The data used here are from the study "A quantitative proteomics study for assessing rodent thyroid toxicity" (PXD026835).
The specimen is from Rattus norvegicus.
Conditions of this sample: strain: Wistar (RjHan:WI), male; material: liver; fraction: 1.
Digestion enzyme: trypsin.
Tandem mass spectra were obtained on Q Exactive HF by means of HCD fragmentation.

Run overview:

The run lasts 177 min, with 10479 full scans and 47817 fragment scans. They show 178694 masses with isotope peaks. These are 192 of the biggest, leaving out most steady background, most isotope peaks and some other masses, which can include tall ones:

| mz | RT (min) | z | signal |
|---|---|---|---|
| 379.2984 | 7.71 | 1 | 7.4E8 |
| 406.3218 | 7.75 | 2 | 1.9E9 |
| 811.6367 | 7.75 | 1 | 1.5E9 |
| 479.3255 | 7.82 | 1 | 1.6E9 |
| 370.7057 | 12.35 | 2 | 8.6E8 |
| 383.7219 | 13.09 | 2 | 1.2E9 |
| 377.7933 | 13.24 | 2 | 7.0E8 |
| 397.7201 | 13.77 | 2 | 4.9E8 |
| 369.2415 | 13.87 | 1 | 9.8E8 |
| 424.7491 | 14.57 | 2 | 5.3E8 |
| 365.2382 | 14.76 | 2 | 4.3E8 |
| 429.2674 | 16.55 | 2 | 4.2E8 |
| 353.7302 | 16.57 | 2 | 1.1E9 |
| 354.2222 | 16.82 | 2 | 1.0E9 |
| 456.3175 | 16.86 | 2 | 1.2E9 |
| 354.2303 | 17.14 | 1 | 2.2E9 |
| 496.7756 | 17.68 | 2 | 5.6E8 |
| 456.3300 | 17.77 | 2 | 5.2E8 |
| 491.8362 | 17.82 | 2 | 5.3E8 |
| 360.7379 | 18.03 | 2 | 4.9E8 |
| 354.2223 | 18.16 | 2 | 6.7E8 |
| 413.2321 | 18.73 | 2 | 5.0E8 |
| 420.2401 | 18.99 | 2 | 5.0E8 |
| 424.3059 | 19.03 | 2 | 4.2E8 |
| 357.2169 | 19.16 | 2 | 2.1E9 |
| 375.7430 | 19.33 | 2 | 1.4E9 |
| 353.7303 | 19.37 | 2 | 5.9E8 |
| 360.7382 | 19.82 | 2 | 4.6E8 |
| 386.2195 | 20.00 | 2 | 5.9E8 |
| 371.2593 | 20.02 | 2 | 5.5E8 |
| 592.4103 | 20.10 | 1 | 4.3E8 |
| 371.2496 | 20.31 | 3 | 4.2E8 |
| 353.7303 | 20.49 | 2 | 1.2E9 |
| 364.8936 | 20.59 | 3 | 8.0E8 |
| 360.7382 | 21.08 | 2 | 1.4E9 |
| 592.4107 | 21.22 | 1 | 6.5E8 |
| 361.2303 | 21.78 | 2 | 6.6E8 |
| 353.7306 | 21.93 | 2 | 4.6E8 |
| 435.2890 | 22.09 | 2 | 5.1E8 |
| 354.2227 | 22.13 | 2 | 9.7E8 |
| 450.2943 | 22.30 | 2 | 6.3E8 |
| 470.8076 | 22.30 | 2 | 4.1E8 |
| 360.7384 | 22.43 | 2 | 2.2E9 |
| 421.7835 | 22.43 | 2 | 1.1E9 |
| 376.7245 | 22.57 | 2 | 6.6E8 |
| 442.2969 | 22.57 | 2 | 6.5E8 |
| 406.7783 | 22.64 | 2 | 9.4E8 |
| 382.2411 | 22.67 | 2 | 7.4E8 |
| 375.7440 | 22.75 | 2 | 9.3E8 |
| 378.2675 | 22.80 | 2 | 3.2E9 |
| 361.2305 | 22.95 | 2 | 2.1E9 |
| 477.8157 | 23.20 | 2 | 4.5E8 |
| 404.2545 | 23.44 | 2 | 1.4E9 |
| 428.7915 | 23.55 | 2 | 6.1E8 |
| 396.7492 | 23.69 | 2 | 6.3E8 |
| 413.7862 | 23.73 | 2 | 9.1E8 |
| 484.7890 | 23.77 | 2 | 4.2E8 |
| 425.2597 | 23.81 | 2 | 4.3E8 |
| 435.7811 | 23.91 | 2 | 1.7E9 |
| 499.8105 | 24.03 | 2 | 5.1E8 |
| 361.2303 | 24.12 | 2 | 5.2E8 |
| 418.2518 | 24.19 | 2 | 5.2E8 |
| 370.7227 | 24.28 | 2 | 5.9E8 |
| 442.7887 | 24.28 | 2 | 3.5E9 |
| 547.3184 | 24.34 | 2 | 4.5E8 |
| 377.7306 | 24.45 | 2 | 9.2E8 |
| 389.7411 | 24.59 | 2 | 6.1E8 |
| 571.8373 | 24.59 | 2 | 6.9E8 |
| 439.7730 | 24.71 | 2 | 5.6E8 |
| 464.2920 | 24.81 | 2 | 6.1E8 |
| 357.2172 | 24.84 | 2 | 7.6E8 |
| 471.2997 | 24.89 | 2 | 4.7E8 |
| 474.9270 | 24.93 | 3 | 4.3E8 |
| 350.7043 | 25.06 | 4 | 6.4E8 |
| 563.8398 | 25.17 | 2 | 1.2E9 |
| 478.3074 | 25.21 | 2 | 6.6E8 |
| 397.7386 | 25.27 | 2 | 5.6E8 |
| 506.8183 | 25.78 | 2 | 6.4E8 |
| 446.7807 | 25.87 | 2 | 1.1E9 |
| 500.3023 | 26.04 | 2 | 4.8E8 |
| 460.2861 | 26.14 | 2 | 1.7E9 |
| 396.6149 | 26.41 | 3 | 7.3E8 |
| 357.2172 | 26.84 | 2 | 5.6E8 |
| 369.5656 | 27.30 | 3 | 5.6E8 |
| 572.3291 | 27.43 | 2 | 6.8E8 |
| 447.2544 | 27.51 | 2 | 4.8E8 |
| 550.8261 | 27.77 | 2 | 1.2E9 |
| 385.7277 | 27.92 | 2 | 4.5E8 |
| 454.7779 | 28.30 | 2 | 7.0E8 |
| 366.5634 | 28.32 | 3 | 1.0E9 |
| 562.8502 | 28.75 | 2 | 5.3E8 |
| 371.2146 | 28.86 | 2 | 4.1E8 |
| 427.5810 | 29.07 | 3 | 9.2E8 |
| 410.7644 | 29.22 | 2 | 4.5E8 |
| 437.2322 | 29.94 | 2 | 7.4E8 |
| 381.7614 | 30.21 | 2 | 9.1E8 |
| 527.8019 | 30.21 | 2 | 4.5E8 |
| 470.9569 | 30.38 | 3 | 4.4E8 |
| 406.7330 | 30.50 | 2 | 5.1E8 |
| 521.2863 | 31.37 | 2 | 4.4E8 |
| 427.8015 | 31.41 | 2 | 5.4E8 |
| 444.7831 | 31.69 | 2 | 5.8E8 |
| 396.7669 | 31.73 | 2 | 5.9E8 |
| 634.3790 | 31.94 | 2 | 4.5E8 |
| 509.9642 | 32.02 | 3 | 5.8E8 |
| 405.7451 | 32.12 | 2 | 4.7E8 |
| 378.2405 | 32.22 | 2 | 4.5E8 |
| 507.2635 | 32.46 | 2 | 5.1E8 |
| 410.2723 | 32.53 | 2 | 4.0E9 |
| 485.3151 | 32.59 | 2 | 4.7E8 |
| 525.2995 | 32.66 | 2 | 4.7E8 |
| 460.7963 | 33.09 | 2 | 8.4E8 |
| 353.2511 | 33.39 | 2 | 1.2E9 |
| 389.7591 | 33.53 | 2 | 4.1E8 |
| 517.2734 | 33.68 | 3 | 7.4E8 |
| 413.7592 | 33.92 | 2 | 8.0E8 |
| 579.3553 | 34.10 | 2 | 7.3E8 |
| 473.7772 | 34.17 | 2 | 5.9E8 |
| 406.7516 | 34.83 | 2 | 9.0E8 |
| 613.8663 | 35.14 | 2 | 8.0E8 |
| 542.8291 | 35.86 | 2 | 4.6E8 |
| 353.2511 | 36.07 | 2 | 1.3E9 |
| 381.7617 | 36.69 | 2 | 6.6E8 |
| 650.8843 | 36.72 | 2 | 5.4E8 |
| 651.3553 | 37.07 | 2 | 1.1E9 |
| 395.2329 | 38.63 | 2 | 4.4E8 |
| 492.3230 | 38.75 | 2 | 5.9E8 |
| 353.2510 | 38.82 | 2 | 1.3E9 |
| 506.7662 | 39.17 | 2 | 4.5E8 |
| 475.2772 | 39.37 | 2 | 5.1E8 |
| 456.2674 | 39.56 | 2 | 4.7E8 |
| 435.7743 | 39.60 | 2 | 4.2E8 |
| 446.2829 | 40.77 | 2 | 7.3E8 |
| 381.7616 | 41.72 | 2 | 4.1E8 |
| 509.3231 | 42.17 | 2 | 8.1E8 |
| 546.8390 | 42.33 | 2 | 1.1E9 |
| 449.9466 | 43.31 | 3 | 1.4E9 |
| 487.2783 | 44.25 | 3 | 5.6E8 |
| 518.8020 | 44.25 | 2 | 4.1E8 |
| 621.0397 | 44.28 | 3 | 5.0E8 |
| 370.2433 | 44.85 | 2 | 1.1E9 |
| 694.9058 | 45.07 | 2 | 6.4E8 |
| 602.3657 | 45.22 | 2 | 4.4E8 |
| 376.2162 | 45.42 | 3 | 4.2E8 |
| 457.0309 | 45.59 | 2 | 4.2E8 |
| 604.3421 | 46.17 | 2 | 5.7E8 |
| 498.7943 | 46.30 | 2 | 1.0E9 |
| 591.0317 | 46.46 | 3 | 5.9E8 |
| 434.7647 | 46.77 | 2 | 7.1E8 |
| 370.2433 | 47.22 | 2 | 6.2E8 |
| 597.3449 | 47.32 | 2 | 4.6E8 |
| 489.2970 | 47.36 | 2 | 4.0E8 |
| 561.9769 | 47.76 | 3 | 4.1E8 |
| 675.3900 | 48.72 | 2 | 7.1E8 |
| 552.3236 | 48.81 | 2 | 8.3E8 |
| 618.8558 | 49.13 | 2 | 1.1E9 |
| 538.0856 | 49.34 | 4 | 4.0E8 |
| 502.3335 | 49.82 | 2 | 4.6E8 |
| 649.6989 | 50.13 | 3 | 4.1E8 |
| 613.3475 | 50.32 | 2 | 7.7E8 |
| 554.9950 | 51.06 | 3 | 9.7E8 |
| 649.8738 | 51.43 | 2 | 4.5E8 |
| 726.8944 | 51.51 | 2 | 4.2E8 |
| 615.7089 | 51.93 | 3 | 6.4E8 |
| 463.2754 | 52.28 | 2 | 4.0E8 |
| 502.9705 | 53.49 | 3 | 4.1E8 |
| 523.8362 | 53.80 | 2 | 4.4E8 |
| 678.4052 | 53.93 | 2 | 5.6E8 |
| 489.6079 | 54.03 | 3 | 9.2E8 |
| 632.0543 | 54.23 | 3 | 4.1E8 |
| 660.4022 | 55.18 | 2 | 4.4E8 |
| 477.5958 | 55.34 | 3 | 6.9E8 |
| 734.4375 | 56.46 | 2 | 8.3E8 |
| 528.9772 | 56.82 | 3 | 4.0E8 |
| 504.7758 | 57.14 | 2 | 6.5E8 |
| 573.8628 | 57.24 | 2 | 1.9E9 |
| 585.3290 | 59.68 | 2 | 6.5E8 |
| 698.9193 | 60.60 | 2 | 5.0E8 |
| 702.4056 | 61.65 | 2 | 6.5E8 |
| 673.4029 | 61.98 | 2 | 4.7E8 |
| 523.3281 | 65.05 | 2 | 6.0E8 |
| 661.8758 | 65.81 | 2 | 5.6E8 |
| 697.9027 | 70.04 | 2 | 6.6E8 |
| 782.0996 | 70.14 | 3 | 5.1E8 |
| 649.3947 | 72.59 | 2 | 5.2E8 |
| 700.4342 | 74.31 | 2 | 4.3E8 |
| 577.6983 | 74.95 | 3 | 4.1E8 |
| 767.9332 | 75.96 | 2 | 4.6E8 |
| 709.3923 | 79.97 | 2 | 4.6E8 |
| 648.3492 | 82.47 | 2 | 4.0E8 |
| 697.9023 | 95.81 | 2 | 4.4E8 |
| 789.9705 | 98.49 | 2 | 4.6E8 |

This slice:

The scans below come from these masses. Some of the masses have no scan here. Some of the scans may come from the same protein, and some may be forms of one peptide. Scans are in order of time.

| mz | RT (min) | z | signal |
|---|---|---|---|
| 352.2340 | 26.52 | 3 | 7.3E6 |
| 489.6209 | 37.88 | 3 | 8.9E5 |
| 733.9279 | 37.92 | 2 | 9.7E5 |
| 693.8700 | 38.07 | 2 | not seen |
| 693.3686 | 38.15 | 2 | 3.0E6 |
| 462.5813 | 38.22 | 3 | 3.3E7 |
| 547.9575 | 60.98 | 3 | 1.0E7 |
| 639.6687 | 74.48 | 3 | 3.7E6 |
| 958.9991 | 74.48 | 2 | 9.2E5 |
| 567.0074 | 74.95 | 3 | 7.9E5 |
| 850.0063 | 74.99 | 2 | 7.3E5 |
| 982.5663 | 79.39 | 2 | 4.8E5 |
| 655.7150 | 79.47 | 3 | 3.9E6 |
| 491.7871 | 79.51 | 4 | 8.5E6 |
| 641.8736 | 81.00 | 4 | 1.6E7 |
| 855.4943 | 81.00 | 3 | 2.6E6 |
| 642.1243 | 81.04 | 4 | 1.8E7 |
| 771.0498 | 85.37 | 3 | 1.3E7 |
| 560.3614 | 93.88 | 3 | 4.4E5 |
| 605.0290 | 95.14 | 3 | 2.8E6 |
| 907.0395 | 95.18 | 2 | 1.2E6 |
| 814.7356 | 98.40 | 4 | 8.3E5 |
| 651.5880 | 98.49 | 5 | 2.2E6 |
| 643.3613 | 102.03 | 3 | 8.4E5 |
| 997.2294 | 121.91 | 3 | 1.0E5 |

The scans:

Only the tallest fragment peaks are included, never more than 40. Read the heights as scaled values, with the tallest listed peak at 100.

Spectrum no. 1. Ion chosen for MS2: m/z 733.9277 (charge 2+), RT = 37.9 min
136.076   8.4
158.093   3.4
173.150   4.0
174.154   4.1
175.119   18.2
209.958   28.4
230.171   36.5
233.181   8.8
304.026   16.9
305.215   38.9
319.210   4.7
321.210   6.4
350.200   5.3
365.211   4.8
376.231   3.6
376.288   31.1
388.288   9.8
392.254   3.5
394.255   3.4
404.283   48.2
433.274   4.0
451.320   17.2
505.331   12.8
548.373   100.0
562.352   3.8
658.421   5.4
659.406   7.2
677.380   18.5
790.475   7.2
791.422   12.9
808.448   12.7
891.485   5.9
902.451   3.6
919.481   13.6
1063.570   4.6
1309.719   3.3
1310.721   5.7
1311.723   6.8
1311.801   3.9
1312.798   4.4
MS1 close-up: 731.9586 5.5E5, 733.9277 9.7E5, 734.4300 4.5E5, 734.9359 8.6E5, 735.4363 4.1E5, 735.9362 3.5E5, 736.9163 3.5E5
Best candidate: [+304.2071]-VTGDNQPK[+304.2071]
Probability correct: 0.99
Source protein: Signal recognition particle subunit SRP72 (rCG_57035, A6JCW4)
Peak identities: whole tag at 305.22, a_1 at 376.29, b_1 at 404.28, y_1 at 451.32, b_2 at 505.33, y_2 at 548.37, b_3 at 562.35, y_3-H2O at 658.42, y_3-NH3 at 659.41, b_4 at 677.38, y_4 at 790.48, b_5 at 791.42, a_6 at 891.49, b_6-NH3 at 902.45, b_6 at 919.48, y_7 at 1063.57

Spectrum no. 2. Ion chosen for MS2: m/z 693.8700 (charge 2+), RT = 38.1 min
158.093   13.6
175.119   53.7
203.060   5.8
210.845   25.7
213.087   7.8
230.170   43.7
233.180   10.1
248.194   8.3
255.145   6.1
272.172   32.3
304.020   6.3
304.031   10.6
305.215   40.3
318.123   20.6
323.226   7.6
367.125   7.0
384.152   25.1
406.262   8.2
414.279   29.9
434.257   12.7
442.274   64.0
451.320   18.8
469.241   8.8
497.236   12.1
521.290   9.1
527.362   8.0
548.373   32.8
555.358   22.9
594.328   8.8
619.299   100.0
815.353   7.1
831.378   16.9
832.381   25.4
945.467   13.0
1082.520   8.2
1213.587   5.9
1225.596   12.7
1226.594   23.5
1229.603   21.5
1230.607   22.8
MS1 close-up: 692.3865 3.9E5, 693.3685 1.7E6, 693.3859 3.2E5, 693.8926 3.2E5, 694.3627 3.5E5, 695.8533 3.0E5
Best candidate: [+304.2071]-HLPDGNIC[+57.0215]R picked at isotope +1
Probability correct: 0.98
Source protein: Biphenyl hydrolase-like (Serine hydrolase) (Bphl, Q3B8N9)
Peak identities: y_1-NH3 at 158.09, y_1 at 175.12, internal PD at 213.09, whole tag at 305.22, y_2-NH3 at 318.12, internal PDGN at 384.15, a_1 at 414.28, b_1 at 442.27, internal PDGNI at 497.24, a_2 at 527.36, b_2 at 555.36, y_5 at 619.30, y_7 at 831.38, y_7 iso1 at 832.38

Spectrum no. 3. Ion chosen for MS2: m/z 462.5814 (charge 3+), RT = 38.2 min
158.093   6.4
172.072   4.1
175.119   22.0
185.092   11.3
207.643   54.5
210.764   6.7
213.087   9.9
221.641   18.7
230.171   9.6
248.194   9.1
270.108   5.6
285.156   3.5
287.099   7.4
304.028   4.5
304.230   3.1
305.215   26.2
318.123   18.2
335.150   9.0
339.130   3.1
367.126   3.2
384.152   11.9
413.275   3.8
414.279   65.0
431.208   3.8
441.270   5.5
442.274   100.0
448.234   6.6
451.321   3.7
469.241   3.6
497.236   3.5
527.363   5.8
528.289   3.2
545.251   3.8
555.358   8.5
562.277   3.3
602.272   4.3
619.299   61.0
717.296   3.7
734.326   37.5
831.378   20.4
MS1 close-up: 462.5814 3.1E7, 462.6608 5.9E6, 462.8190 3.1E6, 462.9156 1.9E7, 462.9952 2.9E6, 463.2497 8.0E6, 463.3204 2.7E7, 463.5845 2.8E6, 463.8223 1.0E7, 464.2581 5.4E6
Best candidate: [+304.2071]-HLPDGNIC[+57.0215]R
Probability correct: 0.99
Source protein: Biphenyl hydrolase-like (Serine hydrolase) (Bphl, Q3B8N9)
Peak identities: y_1-NH3 at 158.09, internal GN at 172.07, y_1 at 175.12, internal PD-CO at 185.09, internal PD at 213.09, b_1²⁺ at 221.64, internal PDG at 270.11, internal GNI at 285.16, internal DGN at 287.10, whole tag at 305.22, y_2-NH3 at 318.12, y_2 at 335.15, internal PDGN at 384.15, a_1 at 414.28, y_3-NH3 at 431.21, b_1 at 442.27, y_3 at 448.23, internal PDGNI at 497.24, a_2 at 527.36, y_4-NH3 at 545.25, b_2 at 555.36, y_4 at 562.28, y_5-NH3 at 602.27, y_5 at 619.30, y_6-NH3 at 717.30, y_6 at 734.33, y_7 at 831.38

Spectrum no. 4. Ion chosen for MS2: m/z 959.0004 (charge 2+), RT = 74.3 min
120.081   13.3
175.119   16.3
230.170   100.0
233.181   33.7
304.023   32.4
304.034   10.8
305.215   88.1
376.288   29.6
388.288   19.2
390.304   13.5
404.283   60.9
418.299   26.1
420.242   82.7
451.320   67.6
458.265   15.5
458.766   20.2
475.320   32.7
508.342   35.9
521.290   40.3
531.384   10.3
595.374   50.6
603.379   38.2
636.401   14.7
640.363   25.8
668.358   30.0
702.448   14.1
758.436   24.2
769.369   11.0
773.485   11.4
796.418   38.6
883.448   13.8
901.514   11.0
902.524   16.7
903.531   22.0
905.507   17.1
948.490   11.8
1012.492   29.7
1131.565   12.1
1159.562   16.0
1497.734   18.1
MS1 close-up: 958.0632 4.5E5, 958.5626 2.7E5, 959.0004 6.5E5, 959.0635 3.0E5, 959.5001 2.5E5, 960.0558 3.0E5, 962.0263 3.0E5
Best candidate: [+304.2071]-DTFQSEFYSGK[+304.2071]
Probability correct: 0.99
Source protein: Serine protease inhibitor A3N (Serpina3n, P09006)
Peak identities: imm F at 120.08, whole tag at 305.22, b_1 at 420.24, y_1 at 451.32, y_2 at 508.34, b_2 at 521.29, y_3 at 595.37, a_3 at 640.36, b_3 at 668.36, y_4 at 758.44, b_4 at 796.42, b_5 at 883.45, y_5 at 905.51, b_6 at 1012.49, a_7 at 1131.57, b_7 at 1159.56
Probably mixed in: [+304.2071]-VAQVAEITYGQK[+304.2071] (2+), giving b_2 at 475.32, b_3 at 603.38, y_3 at 636.40, b_4 at 702.45, b_5 at 773.49, b_6 at 902.52

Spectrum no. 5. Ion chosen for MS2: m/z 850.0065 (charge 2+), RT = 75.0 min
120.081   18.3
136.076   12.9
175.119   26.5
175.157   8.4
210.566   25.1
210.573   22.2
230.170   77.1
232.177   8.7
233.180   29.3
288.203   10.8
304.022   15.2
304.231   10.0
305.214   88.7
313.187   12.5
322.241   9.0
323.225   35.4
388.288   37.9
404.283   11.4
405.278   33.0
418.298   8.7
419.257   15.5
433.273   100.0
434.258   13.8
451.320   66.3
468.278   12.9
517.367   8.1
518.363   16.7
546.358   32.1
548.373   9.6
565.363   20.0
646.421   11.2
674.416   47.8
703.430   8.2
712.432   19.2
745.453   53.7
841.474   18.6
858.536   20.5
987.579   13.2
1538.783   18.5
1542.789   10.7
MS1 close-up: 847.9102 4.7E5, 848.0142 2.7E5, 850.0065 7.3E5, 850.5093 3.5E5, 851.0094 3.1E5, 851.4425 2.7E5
Best candidate: [+304.2071]-QLQAIEFNK[+304.2071]
Probability correct: 0.99
Source protein: Signal recognition particle subunit SRP72 (rCG_57035, A6JCW4)
Peak identities: imm F at 120.08, whole tag at 305.21, internal LQA at 313.19, a_1 at 405.28, b_1 at 433.27, y_1 at 451.32, a_2 at 518.36, b_2 at 546.36, y_2 at 565.36, a_3 at 646.42, b_3 at 674.42, y_3 at 712.43, b_4 at 745.45, y_4 at 841.47, b_5 at 858.54, b_6 at 987.58

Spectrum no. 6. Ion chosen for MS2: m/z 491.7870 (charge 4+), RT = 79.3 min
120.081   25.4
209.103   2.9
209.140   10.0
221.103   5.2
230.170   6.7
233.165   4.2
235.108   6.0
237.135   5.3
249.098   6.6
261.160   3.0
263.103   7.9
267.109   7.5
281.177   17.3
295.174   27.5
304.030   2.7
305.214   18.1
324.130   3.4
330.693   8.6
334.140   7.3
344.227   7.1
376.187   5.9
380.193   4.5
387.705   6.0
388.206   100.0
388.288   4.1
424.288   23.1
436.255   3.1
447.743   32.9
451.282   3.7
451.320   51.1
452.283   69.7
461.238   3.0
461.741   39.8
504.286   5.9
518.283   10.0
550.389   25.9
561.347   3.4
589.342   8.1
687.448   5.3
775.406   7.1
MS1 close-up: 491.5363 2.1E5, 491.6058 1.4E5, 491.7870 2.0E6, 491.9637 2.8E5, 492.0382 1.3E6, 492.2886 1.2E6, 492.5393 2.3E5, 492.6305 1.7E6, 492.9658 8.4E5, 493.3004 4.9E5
Best candidate: [+304.2071]-FHADFLLEHVK[+304.2071]
Probability correct: 0.99
Source protein: Biphenyl hydrolase-like (Serine hydrolase) (Bphl, Q3B8N9)
Peak identities: imm F at 120.08, internal HA at 209.10, internal HV-CO at 209.14, internal FL-CO at 233.17, internal DF-CO at 235.11, internal HV at 237.14, internal EH-H2O at 249.10, internal FL at 261.16, internal DF at 263.10, internal EH at 267.11, b_2²⁺ at 295.17, whole tag at 305.21, internal HAD at 324.13, b_3²⁺ at 330.69, internal ADF at 334.14, y_3²⁺ at 344.23, internal DFL at 376.19, internal LEH at 380.19, b_4²⁺ at 388.21, a_1 at 424.29, y_1 at 451.32, b_1 at 452.28, b_5²⁺ at 461.74, b_6²⁺ at 518.28, y_2 at 550.39, a_2 at 561.35, b_2 at 589.34, y_3 at 687.45, b_4 at 775.41

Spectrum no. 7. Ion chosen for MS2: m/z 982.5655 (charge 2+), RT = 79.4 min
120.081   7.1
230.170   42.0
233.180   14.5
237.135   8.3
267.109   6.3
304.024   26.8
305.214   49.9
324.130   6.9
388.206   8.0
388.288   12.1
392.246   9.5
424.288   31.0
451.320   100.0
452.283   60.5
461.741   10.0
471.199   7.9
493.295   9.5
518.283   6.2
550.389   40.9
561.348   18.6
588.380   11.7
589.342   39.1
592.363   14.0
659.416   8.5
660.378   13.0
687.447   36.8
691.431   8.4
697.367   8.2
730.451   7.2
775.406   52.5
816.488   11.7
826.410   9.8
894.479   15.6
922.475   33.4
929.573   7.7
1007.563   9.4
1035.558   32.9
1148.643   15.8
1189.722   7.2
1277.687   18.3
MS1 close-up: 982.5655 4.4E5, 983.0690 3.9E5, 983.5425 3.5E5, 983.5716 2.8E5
The same neutral mass as scan 6, in a different charge state and at about the same time. The peaks in common include scan 6's b_1, b_2, b_4, b_5²⁺, b_6²⁺, y_1, y_2 and y_3.
Best candidate: [+304.2071]-FHADFLLEHVK[+304.2071]
Probability correct: 0.99
Source protein: Biphenyl hydrolase-like (Serine hydrolase) (Bphl, Q3B8N9)
Peak identities: imm F at 120.08, internal HV at 237.14, internal EH at 267.11, whole tag at 305.21, internal HAD at 324.13, a_1 at 424.29, y_1 at 451.32, b_1 at 452.28, b_5²⁺ at 461.74, internal HADF at 471.20, b_6²⁺ at 518.28, y_2 at 550.39, a_2 at 561.35, b_2 at 589.34, b_3 at 660.38, y_3 at 687.45, b_4 at 775.41, y_4 at 816.49, a_5 at 894.48, b_5 at 922.48, y_5 at 929.57, a_6 at 1007.56, b_6 at 1035.56, b_7 at 1148.64, y_7 at 1189.72, b_8 at 1277.69

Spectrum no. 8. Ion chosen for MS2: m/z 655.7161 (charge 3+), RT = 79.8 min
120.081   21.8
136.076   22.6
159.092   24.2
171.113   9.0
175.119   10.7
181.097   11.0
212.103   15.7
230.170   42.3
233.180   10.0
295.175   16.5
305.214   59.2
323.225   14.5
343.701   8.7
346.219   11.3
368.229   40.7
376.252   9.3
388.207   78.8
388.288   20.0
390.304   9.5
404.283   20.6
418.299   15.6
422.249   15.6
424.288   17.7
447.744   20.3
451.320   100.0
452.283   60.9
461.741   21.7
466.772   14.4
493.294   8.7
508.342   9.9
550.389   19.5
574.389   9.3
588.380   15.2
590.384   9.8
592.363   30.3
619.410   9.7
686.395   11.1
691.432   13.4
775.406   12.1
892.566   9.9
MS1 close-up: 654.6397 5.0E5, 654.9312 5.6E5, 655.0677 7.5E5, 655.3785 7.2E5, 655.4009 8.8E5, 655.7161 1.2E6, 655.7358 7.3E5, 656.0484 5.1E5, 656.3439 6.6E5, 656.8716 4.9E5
Best candidate: [+304.2071]-FHADFLLEHVK[+304.2071] picked at isotope +1
Probability correct: 0.99
Source protein: Biphenyl hydrolase-like (Serine hydrolase) (Bphl, Q3B8N9)
Peak identities: imm F at 120.08, b_2²⁺ at 295.18, whole tag at 305.21, b_4²⁺ at 388.21, a_1 at 424.29, y_1 at 451.32, b_1 at 452.28, b_5²⁺ at 461.74, y_2 at 550.39, b_4 at 775.41

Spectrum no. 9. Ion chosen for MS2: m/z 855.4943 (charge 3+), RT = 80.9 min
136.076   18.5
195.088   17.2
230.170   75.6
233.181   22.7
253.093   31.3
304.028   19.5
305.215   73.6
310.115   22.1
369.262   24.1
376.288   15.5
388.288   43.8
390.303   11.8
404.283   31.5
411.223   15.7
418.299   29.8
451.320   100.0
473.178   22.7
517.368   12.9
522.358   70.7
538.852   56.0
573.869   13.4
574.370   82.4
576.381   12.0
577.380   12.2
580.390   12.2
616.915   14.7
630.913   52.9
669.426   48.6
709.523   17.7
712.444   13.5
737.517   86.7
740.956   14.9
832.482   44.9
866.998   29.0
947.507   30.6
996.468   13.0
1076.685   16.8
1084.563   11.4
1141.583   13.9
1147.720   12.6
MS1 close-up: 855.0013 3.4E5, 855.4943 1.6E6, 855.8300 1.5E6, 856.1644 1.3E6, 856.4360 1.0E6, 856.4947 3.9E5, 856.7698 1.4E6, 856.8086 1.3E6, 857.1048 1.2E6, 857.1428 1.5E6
Best candidate: [+304.2071]-K[+304.2071]PLEALYGHDYFAK[+304.2071]
Probability correct: 0.99
Source protein: Biphenyl hydrolase-like (Serine hydrolase) (Bphl, Q3B8N9)
Peak identities: imm Y at 136.08, internal GH at 195.09, internal HD at 253.09, whole tag at 305.22, internal GHD at 310.12, b_1²⁺ at 369.26, internal PLEA at 411.22, y_1 at 451.32, internal YGHD at 473.18, y_2 at 522.36, b_4²⁺ at 538.85, b_5²⁺ at 574.37, b_6²⁺ at 630.91, y_3 at 669.43, a_1 at 709.52, b_7²⁺ at 712.44, b_1 at 737.52, b_8²⁺ at 740.96, y_4 at 832.48, b_10²⁺ at 867.00

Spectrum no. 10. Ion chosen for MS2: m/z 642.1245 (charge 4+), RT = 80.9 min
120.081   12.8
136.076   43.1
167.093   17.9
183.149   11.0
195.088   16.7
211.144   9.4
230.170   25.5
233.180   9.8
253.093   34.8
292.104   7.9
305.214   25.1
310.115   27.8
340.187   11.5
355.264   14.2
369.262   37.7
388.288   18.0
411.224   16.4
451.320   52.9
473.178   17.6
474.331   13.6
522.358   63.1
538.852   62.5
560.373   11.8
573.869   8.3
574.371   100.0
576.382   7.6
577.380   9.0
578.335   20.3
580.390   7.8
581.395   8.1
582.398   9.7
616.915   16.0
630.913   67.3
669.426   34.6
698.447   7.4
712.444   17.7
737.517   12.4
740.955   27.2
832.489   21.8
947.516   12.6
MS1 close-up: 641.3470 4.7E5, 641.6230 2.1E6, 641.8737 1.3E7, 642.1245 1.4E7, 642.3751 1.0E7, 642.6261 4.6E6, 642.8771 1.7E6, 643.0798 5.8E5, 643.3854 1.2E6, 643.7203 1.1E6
Best candidate: [+304.2071]-K[+304.2071]PLEALYGHDYFAK[+304.2071] picked at isotope +1
Probability correct: 0.99
Source protein: Biphenyl hydrolase-like (Serine hydrolase) (Bphl, Q3B8N9)
Peak identities: imm F at 120.08, imm Y at 136.08, internal GH-CO at 167.09, internal PL-CO at 183.15, internal GH at 195.09, internal PL at 211.14, internal HD at 253.09, whole tag at 305.21, internal GHD at 310.12, internal PLE at 340.19, b_1²⁺ at 369.26, internal PLEA at 411.22, y_1 at 451.32, internal YGHD at 473.18, b_3²⁺ at 474.33, y_2 at 522.36, b_4²⁺ at 538.85, b_5²⁺ at 574.37, b_10³⁺ at 578.34, b_6²⁺ at 630.91, y_3 at 669.43, b_7²⁺ at 712.44, b_1 at 737.52, b_8²⁺ at 740.96, y_4 at 832.49, y_5 at 947.52

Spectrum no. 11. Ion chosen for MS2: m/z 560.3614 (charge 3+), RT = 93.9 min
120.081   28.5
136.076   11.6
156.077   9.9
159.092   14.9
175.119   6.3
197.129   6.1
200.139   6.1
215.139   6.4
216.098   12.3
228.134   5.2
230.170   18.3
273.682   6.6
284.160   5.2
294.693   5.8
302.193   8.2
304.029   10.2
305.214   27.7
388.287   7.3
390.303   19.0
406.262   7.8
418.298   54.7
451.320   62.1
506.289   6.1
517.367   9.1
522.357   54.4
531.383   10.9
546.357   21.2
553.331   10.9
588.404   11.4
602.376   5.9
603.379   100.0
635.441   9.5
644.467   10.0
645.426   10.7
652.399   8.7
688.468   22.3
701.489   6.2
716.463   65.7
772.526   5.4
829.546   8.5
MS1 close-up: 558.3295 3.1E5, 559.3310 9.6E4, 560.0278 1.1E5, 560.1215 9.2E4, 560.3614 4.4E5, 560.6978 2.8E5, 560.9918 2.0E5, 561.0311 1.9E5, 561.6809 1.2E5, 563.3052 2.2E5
Best candidate: [+304.2071]-IQGLITNLAK[+304.2071]
Probability correct: 0.99
Source protein: Serine protease inhibitor A3N (Serpina3n, P09006)
Peak identities: internal IT-H2O at 197.13, internal NL-CO at 200.14, internal IT at 215.14, internal TN at 216.10, internal NL at 228.13, whole tag at 305.21, a_1 at 390.30, b_1 at 418.30, y_1 at 451.32, y_2 at 522.36, b_2 at 546.36, b_3 at 603.38, y_3 at 635.44, a_4 at 688.47, b_4 at 716.46, b_5 at 829.55

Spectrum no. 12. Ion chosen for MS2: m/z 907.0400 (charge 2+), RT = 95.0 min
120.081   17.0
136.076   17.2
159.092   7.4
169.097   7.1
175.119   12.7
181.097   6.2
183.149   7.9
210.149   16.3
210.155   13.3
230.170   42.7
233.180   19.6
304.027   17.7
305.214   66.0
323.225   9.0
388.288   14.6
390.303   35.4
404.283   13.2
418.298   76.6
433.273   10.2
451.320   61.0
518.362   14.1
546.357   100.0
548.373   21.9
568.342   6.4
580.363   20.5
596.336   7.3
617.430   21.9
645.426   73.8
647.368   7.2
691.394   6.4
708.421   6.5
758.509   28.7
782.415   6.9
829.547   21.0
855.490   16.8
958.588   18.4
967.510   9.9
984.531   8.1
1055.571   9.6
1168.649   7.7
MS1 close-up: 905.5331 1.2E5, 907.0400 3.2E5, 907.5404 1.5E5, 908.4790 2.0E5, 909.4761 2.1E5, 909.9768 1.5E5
Best candidate: [+304.2071]-LQVLAEFQEK[+304.2071]
Probability correct: 0.99
Source protein: Serine protease inhibitor A3N (Serpina3n, P09006) (or a close relative)
Peak identities: imm F at 120.08, whole tag at 305.21, a_1 at 390.30, b_1 at 418.30, y_1 at 451.32, a_2 at 518.36, b_2 at 546.36, y_2 at 580.36, a_3 at 617.43, b_3 at 645.43, y_3-NH3 at 691.39, y_3 at 708.42, b_4 at 758.51, b_5 at 829.55, y_4 at 855.49, b_6 at 958.59, y_5-NH3 at 967.51, y_5 at 984.53, y_6 at 1055.57, y_7 at 1168.65

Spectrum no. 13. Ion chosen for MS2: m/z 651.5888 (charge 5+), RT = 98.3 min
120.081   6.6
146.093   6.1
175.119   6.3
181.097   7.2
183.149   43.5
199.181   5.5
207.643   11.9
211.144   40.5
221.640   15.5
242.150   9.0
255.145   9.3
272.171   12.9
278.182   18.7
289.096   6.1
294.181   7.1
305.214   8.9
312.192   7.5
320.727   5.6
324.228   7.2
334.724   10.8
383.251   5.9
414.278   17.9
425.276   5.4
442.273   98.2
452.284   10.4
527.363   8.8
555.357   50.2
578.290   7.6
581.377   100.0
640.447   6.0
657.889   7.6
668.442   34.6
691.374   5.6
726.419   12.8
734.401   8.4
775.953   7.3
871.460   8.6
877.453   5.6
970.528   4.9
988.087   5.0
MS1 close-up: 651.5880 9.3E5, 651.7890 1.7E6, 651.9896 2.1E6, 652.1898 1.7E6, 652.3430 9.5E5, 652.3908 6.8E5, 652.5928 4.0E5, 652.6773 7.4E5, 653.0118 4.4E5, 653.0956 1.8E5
Best candidate: [+304.2071]-HLLPLIQC[+57.0215]PTLIVHGEK[+304.2071]DPLVPR
Probability correct: 0.99
Source protein: Biphenyl hydrolase-like (Serine hydrolase) (Bphl, Q3B8N9)
Peak identities: y_1 at 175.12, internal LP-CO at 183.15, internal LP at 211.14, b_1²⁺ at 221.64, internal IQ at 242.15, y_2-NH3 at 255.15, y_2 at 272.17, b_2²⁺ at 278.18, internal QC[+57.0215] at 289.10, internal PTL-H2O at 294.18, whole tag at 305.21, internal PTL at 312.19, internal LLP at 324.23, b_3²⁺ at 334.72, b_4²⁺ at 383.25, a_1 at 414.28, internal PTLI at 425.28, b_1 at 442.27, internal PLIQ at 452.28, a_2 at 527.36, b_2 at 555.36, y_5 at 581.38, a_3 at 640.45, y_9²⁺ at 657.89, b_3 at 668.44, y_10²⁺ at 726.42, internal GEK[+304.2071]D at 734.40, y_11²⁺ at 775.95, y_15²⁺ at 988.09

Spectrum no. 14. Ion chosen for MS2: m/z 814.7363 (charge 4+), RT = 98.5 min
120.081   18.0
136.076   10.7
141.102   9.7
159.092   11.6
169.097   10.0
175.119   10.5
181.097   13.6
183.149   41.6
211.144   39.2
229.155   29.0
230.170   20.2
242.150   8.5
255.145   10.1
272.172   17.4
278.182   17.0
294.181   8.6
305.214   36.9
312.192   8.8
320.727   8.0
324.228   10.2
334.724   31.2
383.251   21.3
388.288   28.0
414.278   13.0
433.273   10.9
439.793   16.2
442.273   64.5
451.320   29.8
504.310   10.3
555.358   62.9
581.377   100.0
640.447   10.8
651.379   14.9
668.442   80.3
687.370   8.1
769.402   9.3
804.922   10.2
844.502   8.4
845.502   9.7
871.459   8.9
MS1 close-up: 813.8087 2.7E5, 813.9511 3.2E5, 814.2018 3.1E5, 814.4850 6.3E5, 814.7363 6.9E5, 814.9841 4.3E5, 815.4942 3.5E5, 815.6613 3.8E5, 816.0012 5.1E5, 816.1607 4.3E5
Best candidate: [+304.2071]-HLLPLIQC[+57.0215]PTLIVHGEK[+304.2071]DPLVPR picked at isotope +2
Probability correct: 0.90
Source protein: Biphenyl hydrolase-like (Serine hydrolase) (Bphl, Q3B8N9)
Peak identities: y_1 at 175.12, internal LP-CO at 183.15, internal LP at 211.14, internal IQ at 242.15, y_2-NH3 at 255.15, y_2 at 272.17, b_2²⁺ at 278.18, internal PTL-H2O at 294.18, whole tag at 305.21, internal PTL at 312.19, internal LLP at 324.23, b_3²⁺ at 334.72, b_4²⁺ at 383.25, a_1 at 414.28, b_5²⁺ at 439.79, b_1 at 442.27, b_2 at 555.36, y_5 at 581.38, a_3 at 640.45, b_3 at 668.44

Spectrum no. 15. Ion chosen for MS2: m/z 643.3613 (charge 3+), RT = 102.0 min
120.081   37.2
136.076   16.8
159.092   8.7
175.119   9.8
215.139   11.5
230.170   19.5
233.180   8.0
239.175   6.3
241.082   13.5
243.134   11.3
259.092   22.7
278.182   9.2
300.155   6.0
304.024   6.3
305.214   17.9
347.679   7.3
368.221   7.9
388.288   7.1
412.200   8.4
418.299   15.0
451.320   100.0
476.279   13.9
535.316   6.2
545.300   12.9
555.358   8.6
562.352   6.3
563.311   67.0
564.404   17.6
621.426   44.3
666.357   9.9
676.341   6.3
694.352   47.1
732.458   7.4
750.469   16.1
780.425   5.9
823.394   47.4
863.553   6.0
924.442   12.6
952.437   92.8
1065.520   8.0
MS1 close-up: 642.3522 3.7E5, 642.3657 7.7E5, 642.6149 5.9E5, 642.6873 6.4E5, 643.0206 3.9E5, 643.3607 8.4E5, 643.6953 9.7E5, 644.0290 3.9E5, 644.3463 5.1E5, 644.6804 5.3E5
Best candidate: [+304.2071]-GNSMEEILEGLK[+304.2071]
Probability correct: 0.99
Source protein: Serine protease inhibitor A3N (Serpina3n, P09006)
Peak identities: internal EI-CO at 215.14, internal EE-H2O at 241.08, internal EI at 243.13, internal EE at 259.09, internal LEG at 300.16, whole tag at 305.21, y_1 at 451.32, b_2 at 476.28, a_3 at 535.32, b_3-H2O at 545.30, b_3 at 563.31, y_2 at 564.40, y_3 at 621.43, a_4 at 666.36, b_4-H2O at 676.34, b_4 at 694.35, y_4-H2O at 732.46, y_4 at 750.47, b_5 at 823.39, y_5 at 863.55, a_6 at 924.44, b_6 at 952.44, b_7 at 1065.52

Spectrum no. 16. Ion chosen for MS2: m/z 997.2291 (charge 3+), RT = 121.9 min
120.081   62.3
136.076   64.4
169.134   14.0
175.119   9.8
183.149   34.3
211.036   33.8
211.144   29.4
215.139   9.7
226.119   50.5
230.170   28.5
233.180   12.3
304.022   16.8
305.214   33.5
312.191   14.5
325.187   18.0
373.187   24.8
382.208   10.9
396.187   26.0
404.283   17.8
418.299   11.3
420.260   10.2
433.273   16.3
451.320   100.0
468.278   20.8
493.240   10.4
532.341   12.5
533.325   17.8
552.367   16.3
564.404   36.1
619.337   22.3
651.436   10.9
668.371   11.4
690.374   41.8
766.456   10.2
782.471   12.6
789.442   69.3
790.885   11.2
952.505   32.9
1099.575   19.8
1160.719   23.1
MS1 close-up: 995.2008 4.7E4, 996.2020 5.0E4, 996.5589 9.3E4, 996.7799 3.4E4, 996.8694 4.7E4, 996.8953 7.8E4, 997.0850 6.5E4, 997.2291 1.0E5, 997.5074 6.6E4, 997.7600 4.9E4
Best candidate: no reliable match

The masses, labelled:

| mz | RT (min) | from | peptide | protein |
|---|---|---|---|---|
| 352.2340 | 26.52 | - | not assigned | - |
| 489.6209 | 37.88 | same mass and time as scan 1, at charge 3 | [+304.2071]-VTGDNQPK[+304.2071] | Signal recognition particle subunit SRP72 (A6JCW4) |
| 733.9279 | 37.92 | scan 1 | [+304.2071]-VTGDNQPK[+304.2071] | Signal recognition particle subunit SRP72 (A6JCW4) |
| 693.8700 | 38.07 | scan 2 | [+304.2071]-HLPDGNIC[+57.0215]R picked at isotope +1 | Bphl |
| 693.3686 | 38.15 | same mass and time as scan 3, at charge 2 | [+304.2071]-HLPDGNIC[+57.0215]R | Bphl |
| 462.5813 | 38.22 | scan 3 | [+304.2071]-HLPDGNIC[+57.0215]R | Bphl |
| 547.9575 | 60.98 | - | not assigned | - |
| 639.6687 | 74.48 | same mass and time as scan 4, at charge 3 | [+304.2071]-DTFQSEFYSGK[+304.2071] | Serpina3n |
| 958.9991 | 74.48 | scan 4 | [+304.2071]-DTFQSEFYSGK[+304.2071] | Serpina3n |
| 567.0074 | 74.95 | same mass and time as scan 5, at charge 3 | [+304.2071]-QLQAIEFNK[+304.2071] | Signal recognition particle subunit SRP72 (A6JCW4) |
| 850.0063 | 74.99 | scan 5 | [+304.2071]-QLQAIEFNK[+304.2071] | Signal recognition particle subunit SRP72 (A6JCW4) |
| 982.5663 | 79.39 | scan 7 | [+304.2071]-FHADFLLEHVK[+304.2071] | Bphl |
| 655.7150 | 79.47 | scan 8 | [+304.2071]-FHADFLLEHVK[+304.2071] picked at isotope +1 | Bphl |
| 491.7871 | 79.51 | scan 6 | [+304.2071]-FHADFLLEHVK[+304.2071] | Bphl |
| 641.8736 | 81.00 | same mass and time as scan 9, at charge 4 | [+304.2071]-K[+304.2071]PLEALYGHDYFAK[+304.2071] | Bphl |
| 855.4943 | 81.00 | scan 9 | [+304.2071]-K[+304.2071]PLEALYGHDYFAK[+304.2071] | Bphl |
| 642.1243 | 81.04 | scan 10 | [+304.2071]-K[+304.2071]PLEALYGHDYFAK[+304.2071] picked at isotope +1 | Bphl |
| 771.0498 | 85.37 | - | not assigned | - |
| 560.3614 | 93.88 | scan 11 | [+304.2071]-IQGLITNLAK[+304.2071] | Serpina3n |
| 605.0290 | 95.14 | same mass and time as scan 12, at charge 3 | [+304.2071]-LQVLAEFQEK[+304.2071] | Serpina3n (or a close relative) |
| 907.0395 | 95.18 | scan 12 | [+304.2071]-LQVLAEFQEK[+304.2071] | Serpina3n (or a close relative) |
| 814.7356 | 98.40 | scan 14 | [+304.2071]-HLLPLIQC[+57.0215]PTLIVHGEK[+304.2071]DPLVPR picked at isotope +2 | Bphl |
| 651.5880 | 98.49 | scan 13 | [+304.2071]-HLLPLIQC[+57.0215]PTLIVHGEK[+304.2071]DPLVPR | Bphl |
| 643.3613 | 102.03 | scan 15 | [+304.2071]-GNSMEEILEGLK[+304.2071] | Serpina3n |
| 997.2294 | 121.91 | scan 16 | not assigned | - |

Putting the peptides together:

- Scans 1 and 5: 2 peptides of Signal recognition particle subunit SRP72 (rCG_57035, A6JCW4). These scans cover residues 321-329 and 556-563 of its 728 residues.
- Scans 2, 3, 6, 7, 8, 9, 10, 13 and 14: 4 peptides of Biphenyl hydrolase-like (Serine hydrolase) (Bphl, Q3B8N9). These scans cover residues 191-204 and 218-260 of its 291 residues.
- Scans 4, 11, 12 and 15: 4 peptides of Serine protease inhibitor A3N (Serpina3n, P09006). These scans cover residues 91-102, 145-154, 190-199 and 223-233 of its 418 residues. 1 of the peptides could also come from a close relative.